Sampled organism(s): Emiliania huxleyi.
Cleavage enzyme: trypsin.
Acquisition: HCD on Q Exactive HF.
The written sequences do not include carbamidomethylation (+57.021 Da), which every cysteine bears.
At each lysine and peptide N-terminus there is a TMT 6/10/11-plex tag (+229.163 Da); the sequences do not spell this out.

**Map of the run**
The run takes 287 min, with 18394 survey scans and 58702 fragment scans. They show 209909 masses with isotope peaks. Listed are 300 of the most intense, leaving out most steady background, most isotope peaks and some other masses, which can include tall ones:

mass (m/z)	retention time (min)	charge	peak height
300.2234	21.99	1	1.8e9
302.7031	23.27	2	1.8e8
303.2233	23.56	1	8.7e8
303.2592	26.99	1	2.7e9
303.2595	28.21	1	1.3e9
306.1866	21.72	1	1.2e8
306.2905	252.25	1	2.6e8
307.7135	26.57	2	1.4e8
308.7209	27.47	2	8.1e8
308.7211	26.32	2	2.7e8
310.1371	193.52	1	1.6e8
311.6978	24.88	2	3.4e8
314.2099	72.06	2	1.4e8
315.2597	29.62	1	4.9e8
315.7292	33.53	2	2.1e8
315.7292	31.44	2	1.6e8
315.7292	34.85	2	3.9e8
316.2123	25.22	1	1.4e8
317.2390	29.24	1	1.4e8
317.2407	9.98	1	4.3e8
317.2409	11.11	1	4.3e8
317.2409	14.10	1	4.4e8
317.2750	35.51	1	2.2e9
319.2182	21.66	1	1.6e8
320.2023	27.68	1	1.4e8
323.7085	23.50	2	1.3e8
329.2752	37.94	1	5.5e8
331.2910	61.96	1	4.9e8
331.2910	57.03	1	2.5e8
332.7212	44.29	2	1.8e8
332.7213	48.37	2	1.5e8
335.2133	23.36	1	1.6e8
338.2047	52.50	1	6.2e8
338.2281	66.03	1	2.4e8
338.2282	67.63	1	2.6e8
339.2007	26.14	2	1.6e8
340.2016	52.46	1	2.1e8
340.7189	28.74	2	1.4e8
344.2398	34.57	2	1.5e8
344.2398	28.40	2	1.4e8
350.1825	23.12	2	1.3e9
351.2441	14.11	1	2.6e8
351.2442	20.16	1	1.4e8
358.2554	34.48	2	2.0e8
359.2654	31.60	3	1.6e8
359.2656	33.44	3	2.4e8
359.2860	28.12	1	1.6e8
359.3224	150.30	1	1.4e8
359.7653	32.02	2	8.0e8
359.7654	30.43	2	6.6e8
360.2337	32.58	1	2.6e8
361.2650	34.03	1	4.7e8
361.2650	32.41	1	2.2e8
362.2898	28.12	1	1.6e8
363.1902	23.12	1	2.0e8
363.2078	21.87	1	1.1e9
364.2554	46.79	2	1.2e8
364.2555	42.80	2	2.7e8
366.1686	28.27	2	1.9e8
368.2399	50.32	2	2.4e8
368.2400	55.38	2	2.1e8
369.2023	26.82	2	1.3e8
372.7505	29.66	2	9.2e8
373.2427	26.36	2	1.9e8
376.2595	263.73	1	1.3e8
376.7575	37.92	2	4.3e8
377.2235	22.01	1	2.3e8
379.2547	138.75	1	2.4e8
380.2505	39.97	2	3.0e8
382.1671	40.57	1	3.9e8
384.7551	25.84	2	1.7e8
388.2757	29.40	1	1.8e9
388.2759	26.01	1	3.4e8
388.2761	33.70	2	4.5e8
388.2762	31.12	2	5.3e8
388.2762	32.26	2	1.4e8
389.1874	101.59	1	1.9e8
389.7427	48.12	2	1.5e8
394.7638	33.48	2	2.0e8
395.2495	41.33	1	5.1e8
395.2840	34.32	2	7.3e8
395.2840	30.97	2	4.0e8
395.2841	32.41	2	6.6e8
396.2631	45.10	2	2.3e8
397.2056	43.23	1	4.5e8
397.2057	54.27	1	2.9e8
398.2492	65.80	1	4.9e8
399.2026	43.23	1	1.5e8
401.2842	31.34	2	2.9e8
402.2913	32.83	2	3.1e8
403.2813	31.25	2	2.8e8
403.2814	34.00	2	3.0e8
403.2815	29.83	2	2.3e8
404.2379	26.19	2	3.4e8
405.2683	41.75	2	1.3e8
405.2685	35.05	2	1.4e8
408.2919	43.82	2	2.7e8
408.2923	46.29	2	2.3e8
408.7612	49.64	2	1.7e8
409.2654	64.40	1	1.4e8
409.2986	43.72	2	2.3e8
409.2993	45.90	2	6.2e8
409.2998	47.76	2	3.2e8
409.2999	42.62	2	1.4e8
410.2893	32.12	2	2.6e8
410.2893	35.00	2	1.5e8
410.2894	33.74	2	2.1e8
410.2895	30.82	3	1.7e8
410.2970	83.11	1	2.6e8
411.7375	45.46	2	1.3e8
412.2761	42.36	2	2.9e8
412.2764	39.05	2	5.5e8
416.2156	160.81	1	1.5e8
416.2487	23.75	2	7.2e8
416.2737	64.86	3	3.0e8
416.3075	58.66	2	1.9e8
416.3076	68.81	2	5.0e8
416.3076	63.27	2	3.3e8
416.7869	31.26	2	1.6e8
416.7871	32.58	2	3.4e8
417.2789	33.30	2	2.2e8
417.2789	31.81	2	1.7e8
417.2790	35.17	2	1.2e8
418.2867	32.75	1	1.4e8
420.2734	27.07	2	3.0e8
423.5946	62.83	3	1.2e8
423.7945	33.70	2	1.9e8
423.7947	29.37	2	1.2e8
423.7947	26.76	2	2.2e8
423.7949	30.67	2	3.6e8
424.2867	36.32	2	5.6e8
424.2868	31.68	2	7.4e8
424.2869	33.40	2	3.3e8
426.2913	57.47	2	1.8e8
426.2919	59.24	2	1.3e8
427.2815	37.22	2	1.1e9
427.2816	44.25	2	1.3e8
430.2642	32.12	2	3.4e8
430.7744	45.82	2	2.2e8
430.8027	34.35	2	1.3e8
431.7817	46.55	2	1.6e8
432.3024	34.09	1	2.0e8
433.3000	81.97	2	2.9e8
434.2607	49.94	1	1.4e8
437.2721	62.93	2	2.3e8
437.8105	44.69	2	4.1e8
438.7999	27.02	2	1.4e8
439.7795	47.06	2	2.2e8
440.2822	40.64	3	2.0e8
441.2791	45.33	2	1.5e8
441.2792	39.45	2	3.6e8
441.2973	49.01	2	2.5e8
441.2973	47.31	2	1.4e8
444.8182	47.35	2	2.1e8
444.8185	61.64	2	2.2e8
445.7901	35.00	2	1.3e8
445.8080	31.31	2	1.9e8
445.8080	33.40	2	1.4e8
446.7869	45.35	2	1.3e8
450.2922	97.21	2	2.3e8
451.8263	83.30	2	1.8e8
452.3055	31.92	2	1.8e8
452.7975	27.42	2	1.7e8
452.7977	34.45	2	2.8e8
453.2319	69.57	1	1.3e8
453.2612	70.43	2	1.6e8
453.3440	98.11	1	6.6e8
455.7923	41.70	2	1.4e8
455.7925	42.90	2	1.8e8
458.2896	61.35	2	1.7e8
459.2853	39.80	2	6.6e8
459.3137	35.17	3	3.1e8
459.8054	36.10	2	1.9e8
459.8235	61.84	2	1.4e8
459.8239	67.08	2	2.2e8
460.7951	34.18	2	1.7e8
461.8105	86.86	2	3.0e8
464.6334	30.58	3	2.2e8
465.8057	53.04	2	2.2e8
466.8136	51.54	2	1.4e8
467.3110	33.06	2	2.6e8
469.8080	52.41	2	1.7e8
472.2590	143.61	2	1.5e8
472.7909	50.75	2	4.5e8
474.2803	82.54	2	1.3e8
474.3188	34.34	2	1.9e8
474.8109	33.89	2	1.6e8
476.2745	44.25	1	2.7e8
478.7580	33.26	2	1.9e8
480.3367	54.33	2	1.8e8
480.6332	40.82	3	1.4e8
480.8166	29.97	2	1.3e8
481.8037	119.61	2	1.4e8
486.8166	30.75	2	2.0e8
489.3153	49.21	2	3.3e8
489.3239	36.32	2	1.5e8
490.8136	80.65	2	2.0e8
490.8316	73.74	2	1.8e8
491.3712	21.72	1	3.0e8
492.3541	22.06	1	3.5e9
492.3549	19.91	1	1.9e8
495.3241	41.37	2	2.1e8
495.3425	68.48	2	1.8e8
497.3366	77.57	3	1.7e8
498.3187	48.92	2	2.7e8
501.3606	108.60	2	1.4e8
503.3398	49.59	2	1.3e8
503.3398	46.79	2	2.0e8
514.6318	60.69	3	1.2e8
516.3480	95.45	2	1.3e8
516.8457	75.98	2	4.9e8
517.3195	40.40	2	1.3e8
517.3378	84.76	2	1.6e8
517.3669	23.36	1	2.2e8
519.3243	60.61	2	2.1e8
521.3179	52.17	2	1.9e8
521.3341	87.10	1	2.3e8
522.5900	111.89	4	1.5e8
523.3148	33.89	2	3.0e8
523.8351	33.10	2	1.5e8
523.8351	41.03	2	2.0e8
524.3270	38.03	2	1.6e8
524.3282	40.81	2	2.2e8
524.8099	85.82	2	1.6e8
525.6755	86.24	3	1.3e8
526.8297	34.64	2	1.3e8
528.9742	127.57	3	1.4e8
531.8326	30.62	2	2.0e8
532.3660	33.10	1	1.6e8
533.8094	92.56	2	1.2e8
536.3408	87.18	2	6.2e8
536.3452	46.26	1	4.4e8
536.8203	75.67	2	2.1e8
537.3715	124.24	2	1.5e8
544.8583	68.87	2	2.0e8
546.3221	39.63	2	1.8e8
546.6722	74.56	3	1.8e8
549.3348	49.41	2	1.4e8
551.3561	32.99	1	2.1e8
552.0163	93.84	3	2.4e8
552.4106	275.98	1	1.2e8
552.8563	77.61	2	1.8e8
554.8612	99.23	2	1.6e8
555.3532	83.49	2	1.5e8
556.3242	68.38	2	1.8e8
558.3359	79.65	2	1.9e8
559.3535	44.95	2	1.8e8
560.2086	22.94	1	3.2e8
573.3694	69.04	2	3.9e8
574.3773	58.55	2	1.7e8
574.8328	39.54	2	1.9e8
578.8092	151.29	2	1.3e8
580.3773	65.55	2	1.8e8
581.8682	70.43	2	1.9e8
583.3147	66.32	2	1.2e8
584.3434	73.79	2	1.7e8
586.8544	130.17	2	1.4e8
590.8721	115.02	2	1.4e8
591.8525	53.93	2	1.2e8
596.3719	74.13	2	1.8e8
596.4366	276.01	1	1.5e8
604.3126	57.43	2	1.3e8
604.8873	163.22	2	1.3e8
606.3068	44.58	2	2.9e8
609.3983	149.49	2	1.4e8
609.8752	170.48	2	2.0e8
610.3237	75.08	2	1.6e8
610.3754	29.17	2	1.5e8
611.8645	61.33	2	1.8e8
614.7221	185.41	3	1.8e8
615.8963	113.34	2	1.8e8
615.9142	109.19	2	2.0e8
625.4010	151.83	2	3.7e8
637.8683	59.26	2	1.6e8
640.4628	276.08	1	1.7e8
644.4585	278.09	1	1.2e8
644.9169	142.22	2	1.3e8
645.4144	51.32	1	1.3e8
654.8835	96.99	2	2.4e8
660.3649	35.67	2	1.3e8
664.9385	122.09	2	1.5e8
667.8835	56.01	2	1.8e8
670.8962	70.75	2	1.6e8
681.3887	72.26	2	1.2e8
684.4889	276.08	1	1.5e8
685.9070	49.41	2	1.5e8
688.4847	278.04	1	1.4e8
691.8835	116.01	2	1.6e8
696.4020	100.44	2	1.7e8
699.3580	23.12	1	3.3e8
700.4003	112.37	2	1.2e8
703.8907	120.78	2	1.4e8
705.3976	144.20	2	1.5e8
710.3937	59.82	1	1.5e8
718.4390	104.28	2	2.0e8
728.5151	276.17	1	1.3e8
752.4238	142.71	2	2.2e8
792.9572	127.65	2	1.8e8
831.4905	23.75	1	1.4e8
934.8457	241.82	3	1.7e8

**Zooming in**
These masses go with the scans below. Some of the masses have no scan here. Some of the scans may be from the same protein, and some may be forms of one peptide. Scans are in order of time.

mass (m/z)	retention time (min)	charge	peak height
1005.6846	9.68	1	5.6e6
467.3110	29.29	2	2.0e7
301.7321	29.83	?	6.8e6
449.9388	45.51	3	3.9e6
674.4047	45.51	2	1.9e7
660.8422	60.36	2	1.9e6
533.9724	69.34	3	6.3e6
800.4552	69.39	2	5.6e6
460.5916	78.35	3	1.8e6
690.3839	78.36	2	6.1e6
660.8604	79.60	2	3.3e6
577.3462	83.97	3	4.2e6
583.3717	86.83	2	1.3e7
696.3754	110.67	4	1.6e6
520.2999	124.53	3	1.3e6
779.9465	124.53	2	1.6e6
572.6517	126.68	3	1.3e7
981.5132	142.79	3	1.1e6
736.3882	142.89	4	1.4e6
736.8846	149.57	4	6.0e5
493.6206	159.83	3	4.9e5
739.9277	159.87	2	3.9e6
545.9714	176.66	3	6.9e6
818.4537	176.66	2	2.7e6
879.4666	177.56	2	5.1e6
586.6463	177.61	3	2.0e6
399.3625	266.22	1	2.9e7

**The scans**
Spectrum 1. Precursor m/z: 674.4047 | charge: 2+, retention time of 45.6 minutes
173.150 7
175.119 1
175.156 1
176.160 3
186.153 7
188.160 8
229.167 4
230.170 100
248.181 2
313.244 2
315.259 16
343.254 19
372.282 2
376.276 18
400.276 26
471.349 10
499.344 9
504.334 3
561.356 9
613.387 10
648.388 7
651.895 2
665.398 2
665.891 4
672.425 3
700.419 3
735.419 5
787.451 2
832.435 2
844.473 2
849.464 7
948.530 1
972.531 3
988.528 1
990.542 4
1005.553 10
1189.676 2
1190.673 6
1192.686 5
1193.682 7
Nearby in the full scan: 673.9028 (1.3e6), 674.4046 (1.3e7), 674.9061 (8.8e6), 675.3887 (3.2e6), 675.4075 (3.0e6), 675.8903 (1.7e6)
Peak identities: y1 = 376.276; y2 = 504.334; y3 = 561.356; y4 = 648.388; y5 = 735.419; y6 = 849.464; y7 = 948.530; y8 = 1005.553; b1 = 343.254; b2 = 400.276; b3 = 499.344; b4 = 613.387; b5 = 700.419; b6 = 787.451; b7 = 844.473; b8 = 972.531; y6-NH3 = 832.435; y8-NH3 = 988.528; a1 = 315.259; a2 = 372.282; a3 = 471.349; a5 = 672.425; p-H2O++ = 665.398; p-NH3++ = 665.891; intact tag = 230.170
Rank 1: LGVNSSGQK - 99%
Source protein: Major facilitator superfamily (MFS) profile domain-containing protein (EMIHUDRAFT_440685, R1FAZ1)

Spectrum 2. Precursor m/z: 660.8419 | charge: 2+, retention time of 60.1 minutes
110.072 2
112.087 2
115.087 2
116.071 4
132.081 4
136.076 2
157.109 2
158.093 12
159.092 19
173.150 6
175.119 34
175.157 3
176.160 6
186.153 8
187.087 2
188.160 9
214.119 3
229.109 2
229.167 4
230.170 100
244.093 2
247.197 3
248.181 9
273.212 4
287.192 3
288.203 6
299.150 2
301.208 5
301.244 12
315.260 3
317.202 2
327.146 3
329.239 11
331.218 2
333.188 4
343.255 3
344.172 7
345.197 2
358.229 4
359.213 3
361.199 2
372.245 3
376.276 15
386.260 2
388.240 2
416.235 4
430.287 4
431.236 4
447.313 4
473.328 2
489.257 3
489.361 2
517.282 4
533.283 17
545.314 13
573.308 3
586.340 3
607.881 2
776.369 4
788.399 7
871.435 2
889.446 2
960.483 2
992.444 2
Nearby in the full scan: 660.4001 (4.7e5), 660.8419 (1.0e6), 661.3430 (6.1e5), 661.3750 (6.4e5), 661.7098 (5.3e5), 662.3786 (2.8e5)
Peak identities: y1 = 175.119; y2 = 361.199; y4 = 533.283; y6 = 776.369; y8 = 992.444; b1 = 329.239; b2 = 430.287; b3 = 545.314; b5 = 788.399; b6 = 889.446; b7 = 960.483; y1-H2O = 157.109; y1-NH3 = 158.093; y2-NH3 = 344.172; b6-H2O = 871.435; a1 = 301.244; Imm-R-NH3 = 112.087; Imm-W = 159.092; intact tag = 230.170
Rank 1: VTDQDTAWR - 99%
Source protein: Major facilitator superfamily (MFS) profile domain-containing protein (EMIHUDRAFT_440685, R1FAZ1)

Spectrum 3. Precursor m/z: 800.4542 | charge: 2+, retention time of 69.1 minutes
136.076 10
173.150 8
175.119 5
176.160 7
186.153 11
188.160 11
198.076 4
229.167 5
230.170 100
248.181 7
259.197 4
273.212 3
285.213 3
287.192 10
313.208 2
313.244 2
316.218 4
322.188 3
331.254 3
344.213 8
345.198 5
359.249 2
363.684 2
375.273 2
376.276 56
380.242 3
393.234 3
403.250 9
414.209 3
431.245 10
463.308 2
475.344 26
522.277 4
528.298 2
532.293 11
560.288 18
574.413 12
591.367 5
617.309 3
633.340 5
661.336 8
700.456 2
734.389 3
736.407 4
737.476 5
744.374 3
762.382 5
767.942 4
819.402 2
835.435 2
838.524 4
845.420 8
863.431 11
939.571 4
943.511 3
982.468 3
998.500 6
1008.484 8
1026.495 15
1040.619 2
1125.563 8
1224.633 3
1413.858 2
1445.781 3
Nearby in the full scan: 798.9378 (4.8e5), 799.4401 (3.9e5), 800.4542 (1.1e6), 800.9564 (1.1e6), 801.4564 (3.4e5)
Peak identities: y1 = 376.276; y2 = 475.344; y3 = 574.413; y4 = 737.476; y5 = 838.524; y6 = 939.571; y7 = 1040.619; b1 = 287.192; b2 = 344.213; b3 = 431.245; b4 = 560.288; b5 = 661.336; b6 = 762.382; b7 = 863.431; b8 = 1026.495; b9 = 1125.563; b10 = 1224.633; y1-NH3 = 359.249; b6-H2O = 744.374; b7-H2O = 845.420; b8-H2O = 1008.484; a1 = 259.197; a2 = 316.218; a3 = 403.250; a4 = 532.293; a5 = 633.340; a6 = 734.389; a7 = 835.435; a8 = 998.500; Imm-Y = 136.076; intact tag = 230.170
Rank 1: GGSETTTYVVK - 99%
Source protein: Major facilitator superfamily (MFS) profile domain-containing protein (EMIHUDRAFT_440685, R1FAZ1)

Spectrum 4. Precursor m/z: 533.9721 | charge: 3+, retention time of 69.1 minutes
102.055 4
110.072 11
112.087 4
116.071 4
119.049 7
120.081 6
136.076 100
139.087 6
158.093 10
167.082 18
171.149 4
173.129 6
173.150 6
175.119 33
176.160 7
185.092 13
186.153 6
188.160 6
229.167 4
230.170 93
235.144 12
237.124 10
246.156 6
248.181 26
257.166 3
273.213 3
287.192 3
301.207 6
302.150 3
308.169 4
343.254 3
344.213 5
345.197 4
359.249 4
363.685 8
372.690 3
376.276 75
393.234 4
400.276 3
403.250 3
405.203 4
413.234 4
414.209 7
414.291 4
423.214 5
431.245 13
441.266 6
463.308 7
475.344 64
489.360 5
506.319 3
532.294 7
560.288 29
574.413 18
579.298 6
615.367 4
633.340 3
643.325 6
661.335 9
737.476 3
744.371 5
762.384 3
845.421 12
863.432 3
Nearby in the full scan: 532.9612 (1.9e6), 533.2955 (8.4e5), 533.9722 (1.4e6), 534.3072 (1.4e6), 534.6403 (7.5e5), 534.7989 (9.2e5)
Same neutral mass as scan 3, in a different charge state and at about the same time. The peaks in common include scan 3's b4, b5, b6, b7, y1, y2, y3 and y4.
Peak identities: y1 = 376.276; y2 = 475.344; y3 = 574.413; y4 = 737.476; b1 = 287.192; b2 = 344.213; b3 = 431.245; b4 = 560.288; b5 = 661.335; b6 = 762.384; b7 = 863.432; y1-NH3 = 359.249; b3-H2O = 413.234; b5-H2O = 643.325; b6-H2O = 744.371; b7-H2O = 845.421; a3 = 403.250; a4 = 532.294; a5 = 633.340; Imm-E = 102.055; Imm-Y = 136.076; intact tag = 230.170
Rank 1: GGSETTTYVVK - 99%
Source protein: Major facilitator superfamily (MFS) profile domain-containing protein (EMIHUDRAFT_440685, R1FAZ1)

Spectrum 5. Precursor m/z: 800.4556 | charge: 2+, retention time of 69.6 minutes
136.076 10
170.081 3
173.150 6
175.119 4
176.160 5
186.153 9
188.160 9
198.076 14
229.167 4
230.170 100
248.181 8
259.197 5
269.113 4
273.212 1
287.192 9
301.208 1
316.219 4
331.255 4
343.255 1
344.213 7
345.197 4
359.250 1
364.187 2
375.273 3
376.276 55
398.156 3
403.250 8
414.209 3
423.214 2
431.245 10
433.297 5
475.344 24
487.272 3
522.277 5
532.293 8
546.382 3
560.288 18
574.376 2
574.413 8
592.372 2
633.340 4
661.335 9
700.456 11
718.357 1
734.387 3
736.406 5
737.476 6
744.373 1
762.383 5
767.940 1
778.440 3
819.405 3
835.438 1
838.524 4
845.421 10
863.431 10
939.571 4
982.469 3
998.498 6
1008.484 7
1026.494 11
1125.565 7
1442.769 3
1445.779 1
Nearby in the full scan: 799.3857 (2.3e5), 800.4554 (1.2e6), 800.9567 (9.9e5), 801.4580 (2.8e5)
Same neutral mass as scan 4, at another charge. Recurring here: scan 4's b4, b5, b6, b7, y1, y2, y3 and y4.
Peak identities: y1 = 376.276; y2 = 475.344; y3 = 574.413; y4 = 737.476; y5 = 838.524; y6 = 939.571; b1 = 287.192; b2 = 344.213; b3 = 431.245; b4 = 560.288; b5 = 661.335; b6 = 762.383; b7 = 863.431; b8 = 1026.494; b9 = 1125.565; y1-NH3 = 359.250; b6-H2O = 744.373; b7-H2O = 845.421; b8-H2O = 1008.484; a1 = 259.197; a2 = 316.219; a3 = 403.250; a4 = 532.293; a5 = 633.340; a6 = 734.387; a7 = 835.438; a8 = 998.498; TYV internal = 364.187; Imm-Y = 136.076; intact tag = 230.170
Rank 1: GGSETTTYVVK - 99%
Source protein: Major facilitator superfamily (MFS) profile domain-containing protein (EMIHUDRAFT_440685, R1FAZ1)

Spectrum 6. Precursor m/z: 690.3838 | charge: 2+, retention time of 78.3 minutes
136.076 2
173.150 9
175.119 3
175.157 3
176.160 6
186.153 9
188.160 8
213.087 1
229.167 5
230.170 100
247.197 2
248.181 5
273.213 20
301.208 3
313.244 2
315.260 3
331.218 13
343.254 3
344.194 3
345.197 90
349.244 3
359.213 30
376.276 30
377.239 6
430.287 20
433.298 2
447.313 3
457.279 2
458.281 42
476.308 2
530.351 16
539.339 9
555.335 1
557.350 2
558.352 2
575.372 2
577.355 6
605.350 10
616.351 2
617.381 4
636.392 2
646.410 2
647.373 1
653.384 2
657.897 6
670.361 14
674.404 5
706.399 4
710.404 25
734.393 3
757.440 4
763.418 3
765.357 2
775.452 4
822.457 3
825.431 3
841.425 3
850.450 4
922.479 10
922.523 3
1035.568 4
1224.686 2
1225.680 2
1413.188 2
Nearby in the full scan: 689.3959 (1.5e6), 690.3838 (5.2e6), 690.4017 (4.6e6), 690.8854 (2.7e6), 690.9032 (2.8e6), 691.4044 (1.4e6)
Peak identities: y1 = 376.276; y2 = 539.339; y3 = 653.384; y4 = 710.404; y5 = 825.431; y6 = 922.479; y7 = 1035.568; b1 = 345.197; b2 = 458.281; b3 = 555.335; b4 = 670.361; b6 = 841.425; a2 = 430.287; PD internal = 213.087; Imm-Y = 136.076; intact tag = 230.170
Rank 1: DLPDGNYK - 99%
Source protein: Major facilitator superfamily (MFS) profile domain-containing protein (EMIHUDRAFT_440685, R1FAZ1)

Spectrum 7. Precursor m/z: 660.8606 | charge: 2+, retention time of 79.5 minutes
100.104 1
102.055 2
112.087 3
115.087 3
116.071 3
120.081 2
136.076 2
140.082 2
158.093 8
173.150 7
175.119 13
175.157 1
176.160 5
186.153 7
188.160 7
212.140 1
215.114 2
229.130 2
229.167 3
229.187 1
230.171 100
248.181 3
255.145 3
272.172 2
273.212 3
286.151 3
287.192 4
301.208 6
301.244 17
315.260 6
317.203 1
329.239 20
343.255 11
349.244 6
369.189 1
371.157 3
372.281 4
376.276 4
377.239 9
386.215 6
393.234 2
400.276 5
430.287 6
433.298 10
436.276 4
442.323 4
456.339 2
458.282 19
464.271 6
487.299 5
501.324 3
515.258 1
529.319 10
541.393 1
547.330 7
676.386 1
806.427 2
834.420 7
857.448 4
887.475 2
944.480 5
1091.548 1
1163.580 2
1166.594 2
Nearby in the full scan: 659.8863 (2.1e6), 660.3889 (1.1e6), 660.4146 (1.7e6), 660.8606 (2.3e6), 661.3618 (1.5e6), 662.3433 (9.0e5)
Peak identities: y1 = 175.119; y5 = 487.299; y9 = 857.448; y10 = 944.480; b1 = 377.239; b2 = 464.271; b6 = 834.420; y1-NH3 = 158.093; y2-NH3 = 229.130; y3-NH3 = 286.151; a1 = 349.244; a2 = 436.276; a6 = 806.427; Imm-E = 102.055; Imm-R-NH3 = 112.087; Imm-F = 120.081; intact tag = 230.171
Rank 1: FSPSGEIAGAR - 70% or something else - 30%
Source protein: Major facilitator superfamily (MFS) profile domain-containing protein (EMIHUDRAFT_440685, R1FAZ1), if the peptide is right

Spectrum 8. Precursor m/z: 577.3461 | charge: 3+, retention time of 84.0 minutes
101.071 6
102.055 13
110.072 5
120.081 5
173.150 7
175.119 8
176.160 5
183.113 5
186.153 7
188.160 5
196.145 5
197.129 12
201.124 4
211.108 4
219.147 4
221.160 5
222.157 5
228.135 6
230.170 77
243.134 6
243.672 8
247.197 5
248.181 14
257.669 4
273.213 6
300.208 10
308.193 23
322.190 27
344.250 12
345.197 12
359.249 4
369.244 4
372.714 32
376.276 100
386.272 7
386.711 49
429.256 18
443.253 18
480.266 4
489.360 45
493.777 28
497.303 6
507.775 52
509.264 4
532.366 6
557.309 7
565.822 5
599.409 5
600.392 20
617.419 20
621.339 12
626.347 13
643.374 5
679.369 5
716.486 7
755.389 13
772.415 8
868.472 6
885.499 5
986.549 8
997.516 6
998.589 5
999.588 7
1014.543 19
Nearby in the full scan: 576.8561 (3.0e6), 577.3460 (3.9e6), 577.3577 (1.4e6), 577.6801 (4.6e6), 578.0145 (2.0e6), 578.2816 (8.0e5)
Peak identities: y1 = 376.276; y2 = 489.360; y3 = 617.419; y4 = 716.486; b1 = 386.272; b2++ = 257.669; b3 = 643.374; b3++ = 322.190; b4 = 772.415; b4++ = 386.711; b5 = 885.499; b5++ = 443.253; b6 = 1014.543; b6++ = 507.775; b7++ = 557.309; b8++ = 621.339; y1-NH3 = 359.249; y3-H2O = 599.409; y3-NH3 = 600.392; b2-NH3 = 497.303; b3-NH3 = 626.347; b4-NH3 = 755.389; b5-NH3 = 868.472; b6-NH3 = 997.516; a6 = 986.549; VQ internal = 228.135; EL internal = 243.134; Imm-Q = 101.071; Imm-E = 102.055; intact tag = 230.170
Rank 1: RQEELEVQIK - 99%
Source protein: Major facilitator superfamily (MFS) profile domain-containing protein (EMIHUDRAFT_440685, R1FAZ1)

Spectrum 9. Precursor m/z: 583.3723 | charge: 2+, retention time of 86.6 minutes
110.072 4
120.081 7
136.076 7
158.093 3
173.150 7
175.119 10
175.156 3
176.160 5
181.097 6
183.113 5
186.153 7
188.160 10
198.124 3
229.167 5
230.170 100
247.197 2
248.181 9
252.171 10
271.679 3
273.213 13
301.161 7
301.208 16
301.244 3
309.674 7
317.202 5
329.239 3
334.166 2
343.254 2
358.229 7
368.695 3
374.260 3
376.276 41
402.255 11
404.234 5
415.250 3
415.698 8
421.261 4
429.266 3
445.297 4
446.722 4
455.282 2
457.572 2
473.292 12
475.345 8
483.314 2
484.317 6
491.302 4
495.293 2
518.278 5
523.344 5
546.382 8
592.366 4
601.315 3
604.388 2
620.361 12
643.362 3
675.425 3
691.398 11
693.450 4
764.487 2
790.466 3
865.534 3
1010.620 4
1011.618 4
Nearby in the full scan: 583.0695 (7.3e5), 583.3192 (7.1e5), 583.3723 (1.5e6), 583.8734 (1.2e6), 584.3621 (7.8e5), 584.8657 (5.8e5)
Peak identities: y1 = 376.276; y2 = 475.345; y3 = 546.382; y4 = 693.450; y5 = 764.487; y6 = 865.534; b1 = 301.208; b2 = 402.255; b3 = 473.292; b4 = 620.361; b5 = 691.398; b6 = 790.466; b3-H2O = 455.282; a1 = 273.213; a2 = 374.260; a3 = 445.297; a4 = 592.366; Imm-F = 120.081; intact tag = 230.170
Rank 1: ATAFAVK - 99%
Source protein: Major facilitator superfamily (MFS) profile domain-containing protein (EMIHUDRAFT_440685, R1FAZ1)

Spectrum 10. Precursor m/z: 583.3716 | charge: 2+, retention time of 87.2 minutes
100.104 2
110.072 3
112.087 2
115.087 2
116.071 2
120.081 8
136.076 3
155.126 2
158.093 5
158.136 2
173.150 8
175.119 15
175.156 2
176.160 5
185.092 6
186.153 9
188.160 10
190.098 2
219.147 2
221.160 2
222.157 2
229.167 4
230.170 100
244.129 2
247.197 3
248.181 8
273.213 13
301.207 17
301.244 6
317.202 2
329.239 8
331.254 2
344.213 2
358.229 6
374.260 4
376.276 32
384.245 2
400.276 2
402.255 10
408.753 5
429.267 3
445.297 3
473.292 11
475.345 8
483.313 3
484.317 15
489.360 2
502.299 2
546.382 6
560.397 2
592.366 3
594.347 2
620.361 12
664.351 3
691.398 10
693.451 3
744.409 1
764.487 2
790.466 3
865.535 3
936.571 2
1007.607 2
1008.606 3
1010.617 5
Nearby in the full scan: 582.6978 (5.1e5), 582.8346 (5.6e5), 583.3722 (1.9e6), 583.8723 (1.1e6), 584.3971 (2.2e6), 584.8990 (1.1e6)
Same precursor as scan 9. The peaks in common include that scan's b5, b6, y1, y2, y3, y4, y5 and y6.
Peak identities: y1 = 376.276; y2 = 475.345; y3 = 546.382; y4 = 693.451; y5 = 764.487; y6 = 865.535; b1 = 301.207; b2 = 402.255; b3 = 473.292; b4 = 620.361; b5 = 691.398; b6 = 790.466; b2-H2O = 384.245; a1 = 273.213; a2 = 374.260; a3 = 445.297; a4 = 592.366; Imm-F = 120.081; intact tag = 230.170
Rank 1: ATAFAVK - 99%
Source protein: Major facilitator superfamily (MFS) profile domain-containing protein (EMIHUDRAFT_440685, R1FAZ1)

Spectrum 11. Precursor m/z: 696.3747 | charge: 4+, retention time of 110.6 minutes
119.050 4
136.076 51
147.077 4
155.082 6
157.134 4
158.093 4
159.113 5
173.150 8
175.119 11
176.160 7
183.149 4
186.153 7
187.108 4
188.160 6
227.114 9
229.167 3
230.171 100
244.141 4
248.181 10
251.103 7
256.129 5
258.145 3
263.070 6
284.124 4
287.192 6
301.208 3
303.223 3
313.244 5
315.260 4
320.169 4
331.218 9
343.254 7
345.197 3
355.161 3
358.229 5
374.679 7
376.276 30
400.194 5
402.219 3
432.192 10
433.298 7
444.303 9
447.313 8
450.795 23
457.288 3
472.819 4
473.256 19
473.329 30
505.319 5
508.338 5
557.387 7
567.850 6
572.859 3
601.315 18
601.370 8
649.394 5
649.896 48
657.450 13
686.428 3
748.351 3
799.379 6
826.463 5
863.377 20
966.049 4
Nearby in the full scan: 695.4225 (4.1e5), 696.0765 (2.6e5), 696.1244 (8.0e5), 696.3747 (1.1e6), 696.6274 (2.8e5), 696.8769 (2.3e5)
Peak identities: y1 = 376.276; y2 = 473.329; y4++ = 472.819; y5++ = 508.338; y6++ = 572.859; y7++ = 601.370; y8++ = 649.896; b1 = 287.192; b2 = 358.229; b3 = 473.256; b4 = 601.315; b5 = 748.351; b6 = 863.377; b6-CH4SO = 799.379; SVA internal = 258.145; PGE internal = 284.124; PGEA internal = 355.161; PGEANK internal = 826.463; Imm-Y = 136.076; intact tag = 230.171
Rank 1: GADQM[Oxidation]DYSSVAIPGEANKPK at M+1 - 99%
Source protein: Major facilitator superfamily (MFS) profile domain-containing protein (EMIHUDRAFT_440685, R1FAZ1)

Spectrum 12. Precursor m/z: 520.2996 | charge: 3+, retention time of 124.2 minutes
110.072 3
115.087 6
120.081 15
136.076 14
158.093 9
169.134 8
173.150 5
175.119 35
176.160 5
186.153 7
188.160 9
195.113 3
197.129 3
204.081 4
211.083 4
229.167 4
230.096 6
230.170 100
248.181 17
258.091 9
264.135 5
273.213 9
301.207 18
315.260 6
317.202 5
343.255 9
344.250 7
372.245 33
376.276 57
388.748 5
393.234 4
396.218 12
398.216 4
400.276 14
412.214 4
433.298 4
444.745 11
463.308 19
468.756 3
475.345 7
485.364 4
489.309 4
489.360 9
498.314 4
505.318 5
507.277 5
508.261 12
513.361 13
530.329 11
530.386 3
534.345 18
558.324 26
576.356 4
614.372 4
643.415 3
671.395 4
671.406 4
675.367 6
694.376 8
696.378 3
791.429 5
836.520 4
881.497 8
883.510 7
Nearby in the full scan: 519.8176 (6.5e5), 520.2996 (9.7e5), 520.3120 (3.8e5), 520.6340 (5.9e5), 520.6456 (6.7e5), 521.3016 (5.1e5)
Peak identities: y1 = 376.276; y2 = 463.308; y3 = 534.345; y4 = 694.376; y5 = 791.429; y5++ = 396.218; y6++ = 444.745; b1 = 301.207; b2 = 372.245; b3 = 558.324; b4 = 671.406; a1 = 273.213; a2 = 344.250; a3 = 530.329; a4 = 643.415; intact tag = 230.170
Rank 1: AAWIPPCASK - 99%
Source protein: Major facilitator superfamily (MFS) profile domain-containing protein (EMIHUDRAFT_440685, R1FAZ1)

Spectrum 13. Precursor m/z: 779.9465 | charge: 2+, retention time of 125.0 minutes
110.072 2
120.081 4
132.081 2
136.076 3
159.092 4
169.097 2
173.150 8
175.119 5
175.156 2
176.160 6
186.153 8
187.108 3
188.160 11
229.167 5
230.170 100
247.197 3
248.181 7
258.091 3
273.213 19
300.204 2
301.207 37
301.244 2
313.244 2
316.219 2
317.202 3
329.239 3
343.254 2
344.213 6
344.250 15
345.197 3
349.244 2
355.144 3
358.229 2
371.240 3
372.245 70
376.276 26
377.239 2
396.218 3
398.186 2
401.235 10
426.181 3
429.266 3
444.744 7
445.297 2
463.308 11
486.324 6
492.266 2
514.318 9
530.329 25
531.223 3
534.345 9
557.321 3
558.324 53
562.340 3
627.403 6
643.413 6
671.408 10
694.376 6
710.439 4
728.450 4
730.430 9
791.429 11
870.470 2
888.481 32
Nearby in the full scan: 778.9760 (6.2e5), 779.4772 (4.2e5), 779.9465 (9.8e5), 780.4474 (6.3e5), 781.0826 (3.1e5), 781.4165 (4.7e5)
The same neutral mass as scan 12, in a different charge state. The peaks in common include scan 12's b4, y1, y2, y3, y4, y5, y5++ and y6++.
Peak identities: y1 = 376.276; y2 = 463.308; y3 = 534.345; y4 = 694.376; y5 = 791.429; y5++ = 396.218; y6 = 888.481; y6++ = 444.744; b1 = 301.207; b2 = 372.245; b3 = 558.324; b4 = 671.408; y2-H2O = 445.297; y6-H2O = 870.470; a1 = 273.213; a2 = 344.250; a3 = 530.329; a4 = 643.413; PC internal = 258.091; PPC internal = 355.144; PPCA internal = 426.181; Imm-W = 159.092; intact tag = 230.170
Rank 1: AAWIPPCASK - 99%
Source protein: Major facilitator superfamily (MFS) profile domain-containing protein (EMIHUDRAFT_440685, R1FAZ1)

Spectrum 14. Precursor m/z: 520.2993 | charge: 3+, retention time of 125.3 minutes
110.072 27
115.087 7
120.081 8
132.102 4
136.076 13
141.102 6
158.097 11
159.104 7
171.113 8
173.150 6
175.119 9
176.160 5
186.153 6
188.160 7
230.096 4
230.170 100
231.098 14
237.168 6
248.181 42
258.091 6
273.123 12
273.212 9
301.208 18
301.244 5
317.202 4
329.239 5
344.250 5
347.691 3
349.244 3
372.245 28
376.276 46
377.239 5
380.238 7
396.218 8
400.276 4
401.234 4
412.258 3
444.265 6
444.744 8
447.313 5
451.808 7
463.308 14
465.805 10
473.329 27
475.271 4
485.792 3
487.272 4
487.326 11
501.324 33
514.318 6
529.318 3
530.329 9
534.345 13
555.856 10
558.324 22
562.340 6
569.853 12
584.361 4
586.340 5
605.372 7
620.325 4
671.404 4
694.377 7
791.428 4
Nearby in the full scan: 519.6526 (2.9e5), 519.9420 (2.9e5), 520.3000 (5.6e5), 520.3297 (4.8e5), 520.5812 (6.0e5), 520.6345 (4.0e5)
Same precursor as scan 12. The peaks in common include that scan's b4, y1, y2, y3, y4, y5, y5++ and y6++.
Peak identities: y1 = 376.276; y2 = 463.308; y3 = 534.345; y4 = 694.377; y4++ = 347.691; y5 = 791.428; y5++ = 396.218; y6++ = 444.744; b1 = 301.208; b2 = 372.245; b3 = 558.324; b4 = 671.404; a1 = 273.212; a2 = 344.250; a3 = 530.329; intact tag = 230.170
Rank 1: AAWIPPCASK - 99%
Source protein: Major facilitator superfamily (MFS) profile domain-containing protein (EMIHUDRAFT_440685, R1FAZ1)

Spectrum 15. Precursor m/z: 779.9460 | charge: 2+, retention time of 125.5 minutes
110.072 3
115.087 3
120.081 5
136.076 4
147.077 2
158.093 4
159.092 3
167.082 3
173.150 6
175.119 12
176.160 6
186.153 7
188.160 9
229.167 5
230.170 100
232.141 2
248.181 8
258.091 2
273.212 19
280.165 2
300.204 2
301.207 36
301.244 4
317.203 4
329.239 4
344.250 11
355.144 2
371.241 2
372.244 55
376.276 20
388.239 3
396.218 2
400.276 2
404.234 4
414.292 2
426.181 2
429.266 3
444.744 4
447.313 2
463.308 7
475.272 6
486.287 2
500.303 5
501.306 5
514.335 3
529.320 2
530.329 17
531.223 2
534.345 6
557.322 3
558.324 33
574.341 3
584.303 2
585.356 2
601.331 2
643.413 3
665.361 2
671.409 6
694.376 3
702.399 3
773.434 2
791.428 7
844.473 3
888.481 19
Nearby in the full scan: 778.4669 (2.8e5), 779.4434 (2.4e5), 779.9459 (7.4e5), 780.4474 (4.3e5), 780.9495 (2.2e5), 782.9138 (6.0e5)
Same neutral mass as scan 12, in a different charge state. The peaks in common include that scan's b4, y1, y2, y3, y4, y5, y5++ and y6++.
Peak identities: y1 = 376.276; y2 = 463.308; y3 = 534.345; y4 = 694.376; y5 = 791.428; y5++ = 396.218; y6 = 888.481; y6++ = 444.744; b1 = 301.207; b2 = 372.244; b3 = 558.324; b4 = 671.409; a1 = 273.212; a2 = 344.250; a3 = 530.329; a4 = 643.413; PC internal = 258.091; PPC internal = 355.144; PPCA internal = 426.181; Imm-W = 159.092; intact tag = 230.170
Rank 1: AAWIPPCASK - 99%
Source protein: Major facilitator superfamily (MFS) profile domain-containing protein (EMIHUDRAFT_440685, R1FAZ1)

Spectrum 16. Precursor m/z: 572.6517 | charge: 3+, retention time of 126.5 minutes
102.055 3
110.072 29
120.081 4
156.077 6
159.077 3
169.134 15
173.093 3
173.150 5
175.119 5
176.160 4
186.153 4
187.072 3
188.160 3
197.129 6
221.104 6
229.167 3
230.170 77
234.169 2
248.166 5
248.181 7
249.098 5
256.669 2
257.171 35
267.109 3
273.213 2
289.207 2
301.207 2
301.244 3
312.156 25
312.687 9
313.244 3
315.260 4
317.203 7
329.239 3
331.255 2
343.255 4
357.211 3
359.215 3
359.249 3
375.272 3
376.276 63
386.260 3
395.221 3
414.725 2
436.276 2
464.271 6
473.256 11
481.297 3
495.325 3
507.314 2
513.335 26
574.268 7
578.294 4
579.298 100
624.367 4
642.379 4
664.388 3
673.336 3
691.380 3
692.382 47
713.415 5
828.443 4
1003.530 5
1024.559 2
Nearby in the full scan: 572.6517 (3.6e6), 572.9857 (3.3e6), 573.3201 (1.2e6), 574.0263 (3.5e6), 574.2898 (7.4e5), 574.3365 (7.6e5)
Peak identities: y1 = 376.276; y2 = 513.335; y2++ = 257.171; y3 = 642.379; y4 = 713.415; y4++ = 357.211; y5 = 828.443; y5++ = 414.725; y7 = 1024.559; b1 = 317.203; b2 = 464.271; b3 = 579.298; b4 = 692.382; b7 = 1003.530; y1-NH3 = 359.249; y2-H2O = 495.325; y3-H2O = 624.367; y3-H2O++ = 312.687; a1 = 289.207; a2 = 436.276; a4 = 664.388; DA-CO internal = 159.077; PV-CO internal = 169.134; DA internal = 187.072; PV internal = 197.129; EH-H2O internal = 249.098; EH internal = 267.109; PVD internal = 312.156; Imm-E = 102.055; Imm-H = 110.072; Imm-F = 120.081; intact tag = 230.170
Rank 1: SFDLPVDAEHK - 99%
Source protein: Major facilitator superfamily (MFS) profile domain-containing protein (EMIHUDRAFT_440685, R1FAZ1)

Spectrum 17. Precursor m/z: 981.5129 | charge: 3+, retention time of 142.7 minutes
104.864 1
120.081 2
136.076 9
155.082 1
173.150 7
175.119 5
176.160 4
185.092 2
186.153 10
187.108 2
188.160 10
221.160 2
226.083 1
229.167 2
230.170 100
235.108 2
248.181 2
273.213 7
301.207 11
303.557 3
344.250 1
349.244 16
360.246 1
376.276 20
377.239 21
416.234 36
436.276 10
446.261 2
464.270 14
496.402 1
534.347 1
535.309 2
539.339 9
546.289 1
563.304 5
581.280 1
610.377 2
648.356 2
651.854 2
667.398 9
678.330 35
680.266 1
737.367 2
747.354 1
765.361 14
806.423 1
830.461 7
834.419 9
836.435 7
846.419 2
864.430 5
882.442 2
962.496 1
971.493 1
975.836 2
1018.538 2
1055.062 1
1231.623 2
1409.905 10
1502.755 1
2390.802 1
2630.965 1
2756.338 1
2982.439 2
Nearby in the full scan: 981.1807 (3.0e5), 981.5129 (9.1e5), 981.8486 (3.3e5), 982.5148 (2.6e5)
Peak identities: y1 = 376.276; y2 = 539.339; y3 = 610.377; y4 = 667.398; y5 = 830.461; y16++ = 962.496; b1 = 377.239; b2 = 464.270; b4 = 648.356; b6 = 834.419; b8 = 1018.538; b11++ = 651.854; b17++ = 971.493; b2-H2O = 446.261; a1 = 349.244; a2 = 436.276; a6 = 806.423; Imm-F = 120.081; Imm-Y = 136.076; intact tag = 230.170
Rank 1: FSPSGEIAGARPGENQNGIYGAYK at M+1 - 98%
Source protein: Major facilitator superfamily (MFS) profile domain-containing protein (EMIHUDRAFT_440685, R1FAZ1)

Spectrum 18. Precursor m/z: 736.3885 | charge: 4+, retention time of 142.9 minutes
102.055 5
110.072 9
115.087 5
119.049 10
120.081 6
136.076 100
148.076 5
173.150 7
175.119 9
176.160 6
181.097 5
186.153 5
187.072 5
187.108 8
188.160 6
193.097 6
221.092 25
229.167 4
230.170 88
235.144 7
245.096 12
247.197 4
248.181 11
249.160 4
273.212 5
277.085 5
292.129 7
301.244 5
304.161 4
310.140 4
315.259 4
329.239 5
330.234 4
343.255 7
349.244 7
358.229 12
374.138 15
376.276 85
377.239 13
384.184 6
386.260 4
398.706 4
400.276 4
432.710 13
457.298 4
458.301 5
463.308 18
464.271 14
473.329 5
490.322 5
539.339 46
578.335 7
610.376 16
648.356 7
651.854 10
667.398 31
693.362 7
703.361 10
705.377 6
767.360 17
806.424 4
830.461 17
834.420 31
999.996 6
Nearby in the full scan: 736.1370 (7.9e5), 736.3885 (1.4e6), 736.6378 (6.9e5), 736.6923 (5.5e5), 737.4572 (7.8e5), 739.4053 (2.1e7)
Peak identities: y1 = 376.276; y2 = 539.339; y3 = 610.376; y4 = 667.398; y5 = 830.461; b1 = 377.239; b2 = 464.271; b4 = 648.356; b5 = 705.377; b6 = 834.420; b11++ = 651.854; b18++ = 999.996; a1 = 349.244; a6 = 806.424; GE internal = 187.072; YG-CO internal = 193.097; YG internal = 221.092; YGA internal = 292.129; Imm-E = 102.055; Imm-F = 120.081; Imm-Y = 136.076; intact tag = 230.170
Rank 1: FSPSGEIAGARPGENQNGIYGAYK at M+1 - 99%
Source protein: Major facilitator superfamily (MFS) profile domain-containing protein (EMIHUDRAFT_440685, R1FAZ1)

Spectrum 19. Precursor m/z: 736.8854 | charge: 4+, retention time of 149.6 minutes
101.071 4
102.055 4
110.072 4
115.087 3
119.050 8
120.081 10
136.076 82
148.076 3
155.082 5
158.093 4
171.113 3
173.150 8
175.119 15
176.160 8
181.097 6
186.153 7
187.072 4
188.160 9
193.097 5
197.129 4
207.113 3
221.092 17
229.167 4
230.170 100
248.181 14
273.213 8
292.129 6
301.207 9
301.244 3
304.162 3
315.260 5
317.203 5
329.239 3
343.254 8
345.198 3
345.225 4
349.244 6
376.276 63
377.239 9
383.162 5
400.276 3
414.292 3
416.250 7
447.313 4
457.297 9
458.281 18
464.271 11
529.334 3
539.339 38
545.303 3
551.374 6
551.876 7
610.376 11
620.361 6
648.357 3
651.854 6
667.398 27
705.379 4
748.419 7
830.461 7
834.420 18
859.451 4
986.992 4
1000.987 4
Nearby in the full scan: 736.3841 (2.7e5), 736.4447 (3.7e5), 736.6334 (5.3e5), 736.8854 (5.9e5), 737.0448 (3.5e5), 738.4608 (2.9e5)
Peak identities: y1 = 376.276; y2 = 539.339; y3 = 610.376; y4 = 667.398; y5 = 830.461; b1 = 377.239; b2 = 464.271; b4 = 648.357; b5 = 705.379; b6 = 834.420; b11++ = 651.854; a1 = 349.244; a4 = 620.361; PG internal = 155.082; GI internal = 171.113; GE internal = 187.072; YG-CO internal = 193.097; YG internal = 221.092; YGA internal = 292.129; Imm-Q = 101.071; Imm-E = 102.055; Imm-F = 120.081; Imm-Y = 136.076; intact tag = 230.170
Rank 1: FSPSGEIAGARPGENQN[Deamidated]GIYGAYK at M+2 - 70% or FSPSGEIAGARPGEN[Deamidated]QNGIYGAYK at M+2 - 15% or something else - 15%
Source protein: Major facilitator superfamily (MFS) profile domain-containing protein (EMIHUDRAFT_440685, R1FAZ1)

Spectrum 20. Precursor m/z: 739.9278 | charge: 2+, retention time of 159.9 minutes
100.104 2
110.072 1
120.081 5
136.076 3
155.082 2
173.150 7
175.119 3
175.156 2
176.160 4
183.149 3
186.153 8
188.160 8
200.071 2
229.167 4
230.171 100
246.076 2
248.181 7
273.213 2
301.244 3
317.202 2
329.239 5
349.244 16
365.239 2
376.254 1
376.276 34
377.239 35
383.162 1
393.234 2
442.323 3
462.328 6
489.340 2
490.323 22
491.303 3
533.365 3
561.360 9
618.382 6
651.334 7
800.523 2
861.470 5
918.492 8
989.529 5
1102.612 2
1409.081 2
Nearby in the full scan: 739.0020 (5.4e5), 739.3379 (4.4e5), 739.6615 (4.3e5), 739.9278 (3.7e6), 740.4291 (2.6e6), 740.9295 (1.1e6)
Peak identities: y1 = 376.276; y2 = 491.303; y3 = 651.334; y5 = 861.470; y6 = 918.492; y7 = 989.529; y8 = 1102.612; b1 = 377.239; b2 = 490.323; b3 = 561.360; b4 = 618.382; a1 = 349.244; a2 = 462.328; a3 = 533.365; GP internal = 155.082; Imm-F = 120.081; intact tag = 230.171
Rank 1: FLAGPLCDK - 99%
Source protein: Major facilitator superfamily (MFS) profile domain-containing protein (EMIHUDRAFT_440685, R1FAZ1)

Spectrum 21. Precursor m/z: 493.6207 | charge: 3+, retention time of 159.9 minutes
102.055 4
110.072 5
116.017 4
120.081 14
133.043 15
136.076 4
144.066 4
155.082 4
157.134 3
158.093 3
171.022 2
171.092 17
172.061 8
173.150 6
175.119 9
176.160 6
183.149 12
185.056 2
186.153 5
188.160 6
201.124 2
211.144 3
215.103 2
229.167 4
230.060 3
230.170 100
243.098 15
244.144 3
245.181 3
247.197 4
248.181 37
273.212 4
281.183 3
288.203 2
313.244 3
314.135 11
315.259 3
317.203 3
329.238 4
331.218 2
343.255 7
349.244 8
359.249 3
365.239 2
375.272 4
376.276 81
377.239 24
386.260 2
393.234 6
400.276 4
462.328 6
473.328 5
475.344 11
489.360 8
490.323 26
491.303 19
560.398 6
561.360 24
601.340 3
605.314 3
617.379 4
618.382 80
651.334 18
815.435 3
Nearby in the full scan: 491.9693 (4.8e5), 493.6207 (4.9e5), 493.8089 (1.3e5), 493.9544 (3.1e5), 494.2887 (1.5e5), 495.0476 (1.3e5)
The same neutral mass as scan 20, at another charge and at about the same time. The peaks in common include that scan's b1, b2, b3, b4, y1, y2 and y3.
Peak identities: y1 = 376.276; y2 = 491.303; y3 = 651.334; b1 = 377.239; b2 = 490.323; b3 = 561.360; b4 = 618.382; y1-NH3 = 359.249; a1 = 349.244; a2 = 462.328; GP internal = 155.082; PL-CO internal = 183.149; PL internal = 211.144; Imm-F = 120.081; Imm-C(cam) = 133.043; intact tag = 230.170
Rank 1: FLAGPLCDK - 99%
Source protein: Major facilitator superfamily (MFS) profile domain-containing protein (EMIHUDRAFT_440685, R1FAZ1)

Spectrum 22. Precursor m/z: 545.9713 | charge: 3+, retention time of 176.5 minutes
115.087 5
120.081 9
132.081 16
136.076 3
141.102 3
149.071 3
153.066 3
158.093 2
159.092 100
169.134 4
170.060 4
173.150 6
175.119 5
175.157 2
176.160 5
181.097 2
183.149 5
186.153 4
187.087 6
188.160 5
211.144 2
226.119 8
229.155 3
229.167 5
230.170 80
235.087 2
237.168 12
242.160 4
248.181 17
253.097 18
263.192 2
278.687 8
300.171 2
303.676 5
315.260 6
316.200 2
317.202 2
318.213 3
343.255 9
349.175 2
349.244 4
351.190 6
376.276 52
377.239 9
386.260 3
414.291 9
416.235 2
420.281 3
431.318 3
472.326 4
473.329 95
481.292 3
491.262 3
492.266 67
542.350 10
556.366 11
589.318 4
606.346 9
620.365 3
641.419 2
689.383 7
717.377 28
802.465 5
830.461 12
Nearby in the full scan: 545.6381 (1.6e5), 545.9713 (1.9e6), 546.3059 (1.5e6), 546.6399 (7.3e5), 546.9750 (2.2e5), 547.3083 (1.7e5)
Peak identities: y1 = 376.276; y2 = 473.329; y2++ = 237.168; y3 = 620.365; b1 = 377.239; b2 = 492.266; b3 = 589.318; b4 = 717.377; b5 = 830.461; y3-CH4SO = 556.366; a1 = 349.244; a4 = 689.383; a5 = 802.465; PQ internal = 226.119; LW internal = 300.171; Imm-F = 120.081; Imm-W = 159.092; intact tag = 230.170
Rank 1: FDPQLWM[Oxidation]PK - 99%
Source protein: Major facilitator superfamily (MFS) profile domain-containing protein (EMIHUDRAFT_440685, R1FAZ1)

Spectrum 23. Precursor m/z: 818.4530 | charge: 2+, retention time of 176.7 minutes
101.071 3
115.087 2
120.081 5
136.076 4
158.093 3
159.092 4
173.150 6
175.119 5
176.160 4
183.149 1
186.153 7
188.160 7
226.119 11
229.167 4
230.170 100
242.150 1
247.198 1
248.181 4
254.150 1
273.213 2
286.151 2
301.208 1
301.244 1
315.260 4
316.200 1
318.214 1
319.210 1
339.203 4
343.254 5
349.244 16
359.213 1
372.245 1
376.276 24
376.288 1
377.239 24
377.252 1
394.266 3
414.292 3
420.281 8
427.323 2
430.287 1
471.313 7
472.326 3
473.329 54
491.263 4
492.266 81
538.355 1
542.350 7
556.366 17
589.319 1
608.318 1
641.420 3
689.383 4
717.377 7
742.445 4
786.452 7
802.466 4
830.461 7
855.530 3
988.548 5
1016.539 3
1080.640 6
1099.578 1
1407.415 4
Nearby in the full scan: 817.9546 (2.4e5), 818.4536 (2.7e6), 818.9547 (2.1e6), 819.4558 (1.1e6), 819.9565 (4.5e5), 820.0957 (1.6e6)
The same neutral mass as scan 22, in a different charge state and at about the same time. The peaks in common include that scan's b1, b2, b3, b4, b5, y1 and y2.
Peak identities: y1 = 376.276; y2 = 473.329; b1 = 377.239; b2 = 492.266; b3 = 589.319; b4 = 717.377; b5 = 830.461; b6 = 1016.539; y3-CH4SO = 556.366; y4-CH4SO = 742.445; y5-CH4SO = 855.530; y7-CH4SO = 1080.640; b7-CH4SO = 1099.578; a1 = 349.244; a4 = 689.383; a5 = 802.466; a6 = 988.548; p-CH4SO++ = 786.452; PQ internal = 226.119; QL internal = 242.150; PQL internal = 339.203; Imm-Q = 101.071; Imm-F = 120.081; Imm-W = 159.092; intact tag = 230.170
Rank 1: FDPQLWM[Oxidation]PK - 99%
Source protein: Major facilitator superfamily (MFS) profile domain-containing protein (EMIHUDRAFT_440685, R1FAZ1)

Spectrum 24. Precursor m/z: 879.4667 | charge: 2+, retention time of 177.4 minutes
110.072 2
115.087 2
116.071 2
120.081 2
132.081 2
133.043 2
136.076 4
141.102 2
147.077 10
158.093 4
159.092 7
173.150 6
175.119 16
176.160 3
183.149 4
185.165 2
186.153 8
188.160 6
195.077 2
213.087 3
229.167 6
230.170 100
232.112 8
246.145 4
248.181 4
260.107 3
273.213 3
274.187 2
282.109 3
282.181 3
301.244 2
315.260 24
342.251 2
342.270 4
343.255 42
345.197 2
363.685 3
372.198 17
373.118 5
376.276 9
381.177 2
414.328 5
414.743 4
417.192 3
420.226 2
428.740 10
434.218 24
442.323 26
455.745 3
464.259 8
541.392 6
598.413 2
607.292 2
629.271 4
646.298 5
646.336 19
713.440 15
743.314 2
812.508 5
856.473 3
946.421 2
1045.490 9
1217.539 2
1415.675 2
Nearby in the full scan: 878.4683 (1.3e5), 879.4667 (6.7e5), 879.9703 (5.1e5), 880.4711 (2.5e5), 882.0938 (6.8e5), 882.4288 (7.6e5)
Peak identities: y1 = 175.119; y2 = 274.187; y3 = 434.218; y5 = 646.298; y7 = 946.421; y8 = 1045.490; y10 = 1217.539; y12 = 1415.675; b1 = 343.255; b2 = 442.323; b3 = 541.392; b4 = 598.413; b5 = 713.440; b6 = 812.508; y1-NH3 = 158.093; y3-NH3 = 417.192; y5-NH3 = 629.271; y6-NH3 = 743.314; a1 = 315.260; a2 = 414.328; PD internal = 213.087; CV-CO internal = 232.112; CV internal = 260.107; PDC internal = 373.118; Imm-C(cam) = 133.043; Imm-W = 159.092; intact tag = 230.170
Rank 1: IVVGDVWNPDCVR - 99%
Source protein: Major facilitator superfamily (MFS) profile domain-containing protein (EMIHUDRAFT_440685, R1FAZ1)

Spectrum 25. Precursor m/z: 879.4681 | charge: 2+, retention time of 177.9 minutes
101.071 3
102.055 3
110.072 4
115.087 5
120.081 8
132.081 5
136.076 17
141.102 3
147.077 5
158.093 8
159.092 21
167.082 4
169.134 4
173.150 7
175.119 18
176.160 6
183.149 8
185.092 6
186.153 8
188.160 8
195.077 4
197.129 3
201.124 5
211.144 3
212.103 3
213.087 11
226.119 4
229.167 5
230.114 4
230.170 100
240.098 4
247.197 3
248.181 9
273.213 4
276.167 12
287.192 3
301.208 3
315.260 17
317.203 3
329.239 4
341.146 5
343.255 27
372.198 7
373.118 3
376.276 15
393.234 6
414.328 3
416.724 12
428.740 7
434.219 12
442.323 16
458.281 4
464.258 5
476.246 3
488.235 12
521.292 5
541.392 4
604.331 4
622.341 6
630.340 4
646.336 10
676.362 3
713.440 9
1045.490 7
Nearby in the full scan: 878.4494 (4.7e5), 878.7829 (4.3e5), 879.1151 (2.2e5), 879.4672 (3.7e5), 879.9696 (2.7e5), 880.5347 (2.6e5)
Same precursor as scan 24. The peaks in common include that scan's b1, b2, b3, b5, y1, y3 and y8.
Peak identities: y1 = 175.119; y3 = 434.219; y8 = 1045.490; b1 = 343.255; b2 = 442.323; b3 = 541.392; b5 = 713.440; y1-NH3 = 158.093; a1 = 315.260; a2 = 414.328; PDC internal = 373.118; Imm-W = 159.092; intact tag = 230.170
Rank 1: IVVGDVWNPDCVR - 98%
Source protein: Major facilitator superfamily (MFS) profile domain-containing protein (EMIHUDRAFT_440685, R1FAZ1)

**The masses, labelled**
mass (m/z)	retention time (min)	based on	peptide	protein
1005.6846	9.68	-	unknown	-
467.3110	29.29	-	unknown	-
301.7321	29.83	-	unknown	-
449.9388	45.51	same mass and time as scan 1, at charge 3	LGVNSSGQK	Major facilitator superfamily (MFS) profile domain-containing protein (R1FAZ1)
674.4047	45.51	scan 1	LGVNSSGQK	Major facilitator superfamily (MFS) profile domain-containing protein (R1FAZ1)
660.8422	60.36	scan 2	VTDQDTAWR	Major facilitator superfamily (MFS) profile domain-containing protein (R1FAZ1)
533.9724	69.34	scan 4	GGSETTTYVVK	Major facilitator superfamily (MFS) profile domain-containing protein (R1FAZ1)
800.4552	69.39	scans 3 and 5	GGSETTTYVVK	Major facilitator superfamily (MFS) profile domain-containing protein (R1FAZ1)
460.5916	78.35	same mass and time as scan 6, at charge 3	DLPDGNYK	Major facilitator superfamily (MFS) profile domain-containing protein (R1FAZ1)
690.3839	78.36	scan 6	DLPDGNYK	Major facilitator superfamily (MFS) profile domain-containing protein (R1FAZ1)
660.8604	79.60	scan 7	FSPSGEIAGAR (uncertain)	Major facilitator superfamily (MFS) profile domain-containing protein (R1FAZ1), if the peptide is right
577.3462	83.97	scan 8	RQEELEVQIK	Major facilitator superfamily (MFS) profile domain-containing protein (R1FAZ1)
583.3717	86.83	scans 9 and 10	ATAFAVK	Major facilitator superfamily (MFS) profile domain-containing protein (R1FAZ1)
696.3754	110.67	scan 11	GADQM[Oxidation]DYSSVAIPGEANKPK at M+1	Major facilitator superfamily (MFS) profile domain-containing protein (R1FAZ1)
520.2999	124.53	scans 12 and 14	AAWIPPCASK	Major facilitator superfamily (MFS) profile domain-containing protein (R1FAZ1)
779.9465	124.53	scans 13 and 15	AAWIPPCASK	Major facilitator superfamily (MFS) profile domain-containing protein (R1FAZ1)
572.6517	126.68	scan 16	SFDLPVDAEHK	Major facilitator superfamily (MFS) profile domain-containing protein (R1FAZ1)
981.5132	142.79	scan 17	FSPSGEIAGARPGENQNGIYGAYK at M+1	Major facilitator superfamily (MFS) profile domain-containing protein (R1FAZ1)
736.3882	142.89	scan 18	FSPSGEIAGARPGENQNGIYGAYK at M+1	Major facilitator superfamily (MFS) profile domain-containing protein (R1FAZ1)
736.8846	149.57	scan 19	FSPSGEIAGARPGENQN[Deamidated]GIYGAYK at M+2 (uncertain)	Major facilitator superfamily (MFS) profile domain-containing protein (R1FAZ1)
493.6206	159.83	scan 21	FLAGPLCDK	Major facilitator superfamily (MFS) profile domain-containing protein (R1FAZ1)
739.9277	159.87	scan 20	FLAGPLCDK	Major facilitator superfamily (MFS) profile domain-containing protein (R1FAZ1)
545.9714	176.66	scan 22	FDPQLWM[Oxidation]PK	Major facilitator superfamily (MFS) profile domain-containing protein (R1FAZ1)
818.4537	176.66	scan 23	FDPQLWM[Oxidation]PK	Major facilitator superfamily (MFS) profile domain-containing protein (R1FAZ1)
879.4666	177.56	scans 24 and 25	IVVGDVWNPDCVR	Major facilitator superfamily (MFS) profile domain-containing protein (R1FAZ1)
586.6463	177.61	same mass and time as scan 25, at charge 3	IVVGDVWNPDCVR	Major facilitator superfamily (MFS) profile domain-containing protein (R1FAZ1)
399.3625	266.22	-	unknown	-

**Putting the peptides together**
- Scans 1, 2, 3, 4, 5, 6, 8, 9, 10, 11, 12, 13, 14, 15, 16, 17, 18, 19, 20, 21, 22, 23, 24 and 25: 13 peptides of Major facilitator superfamily (MFS) profile domain-containing protein (EMIHUDRAFT_440685, R1FAZ1). These scans cover residues 6-15, 24-32, 38-55, 124-132, 224-232, 254-261, 443-466, 473-483, 486-495, 525-537, 645-653 and 659-678 of its 687 residues. Scan 7 may belong here too.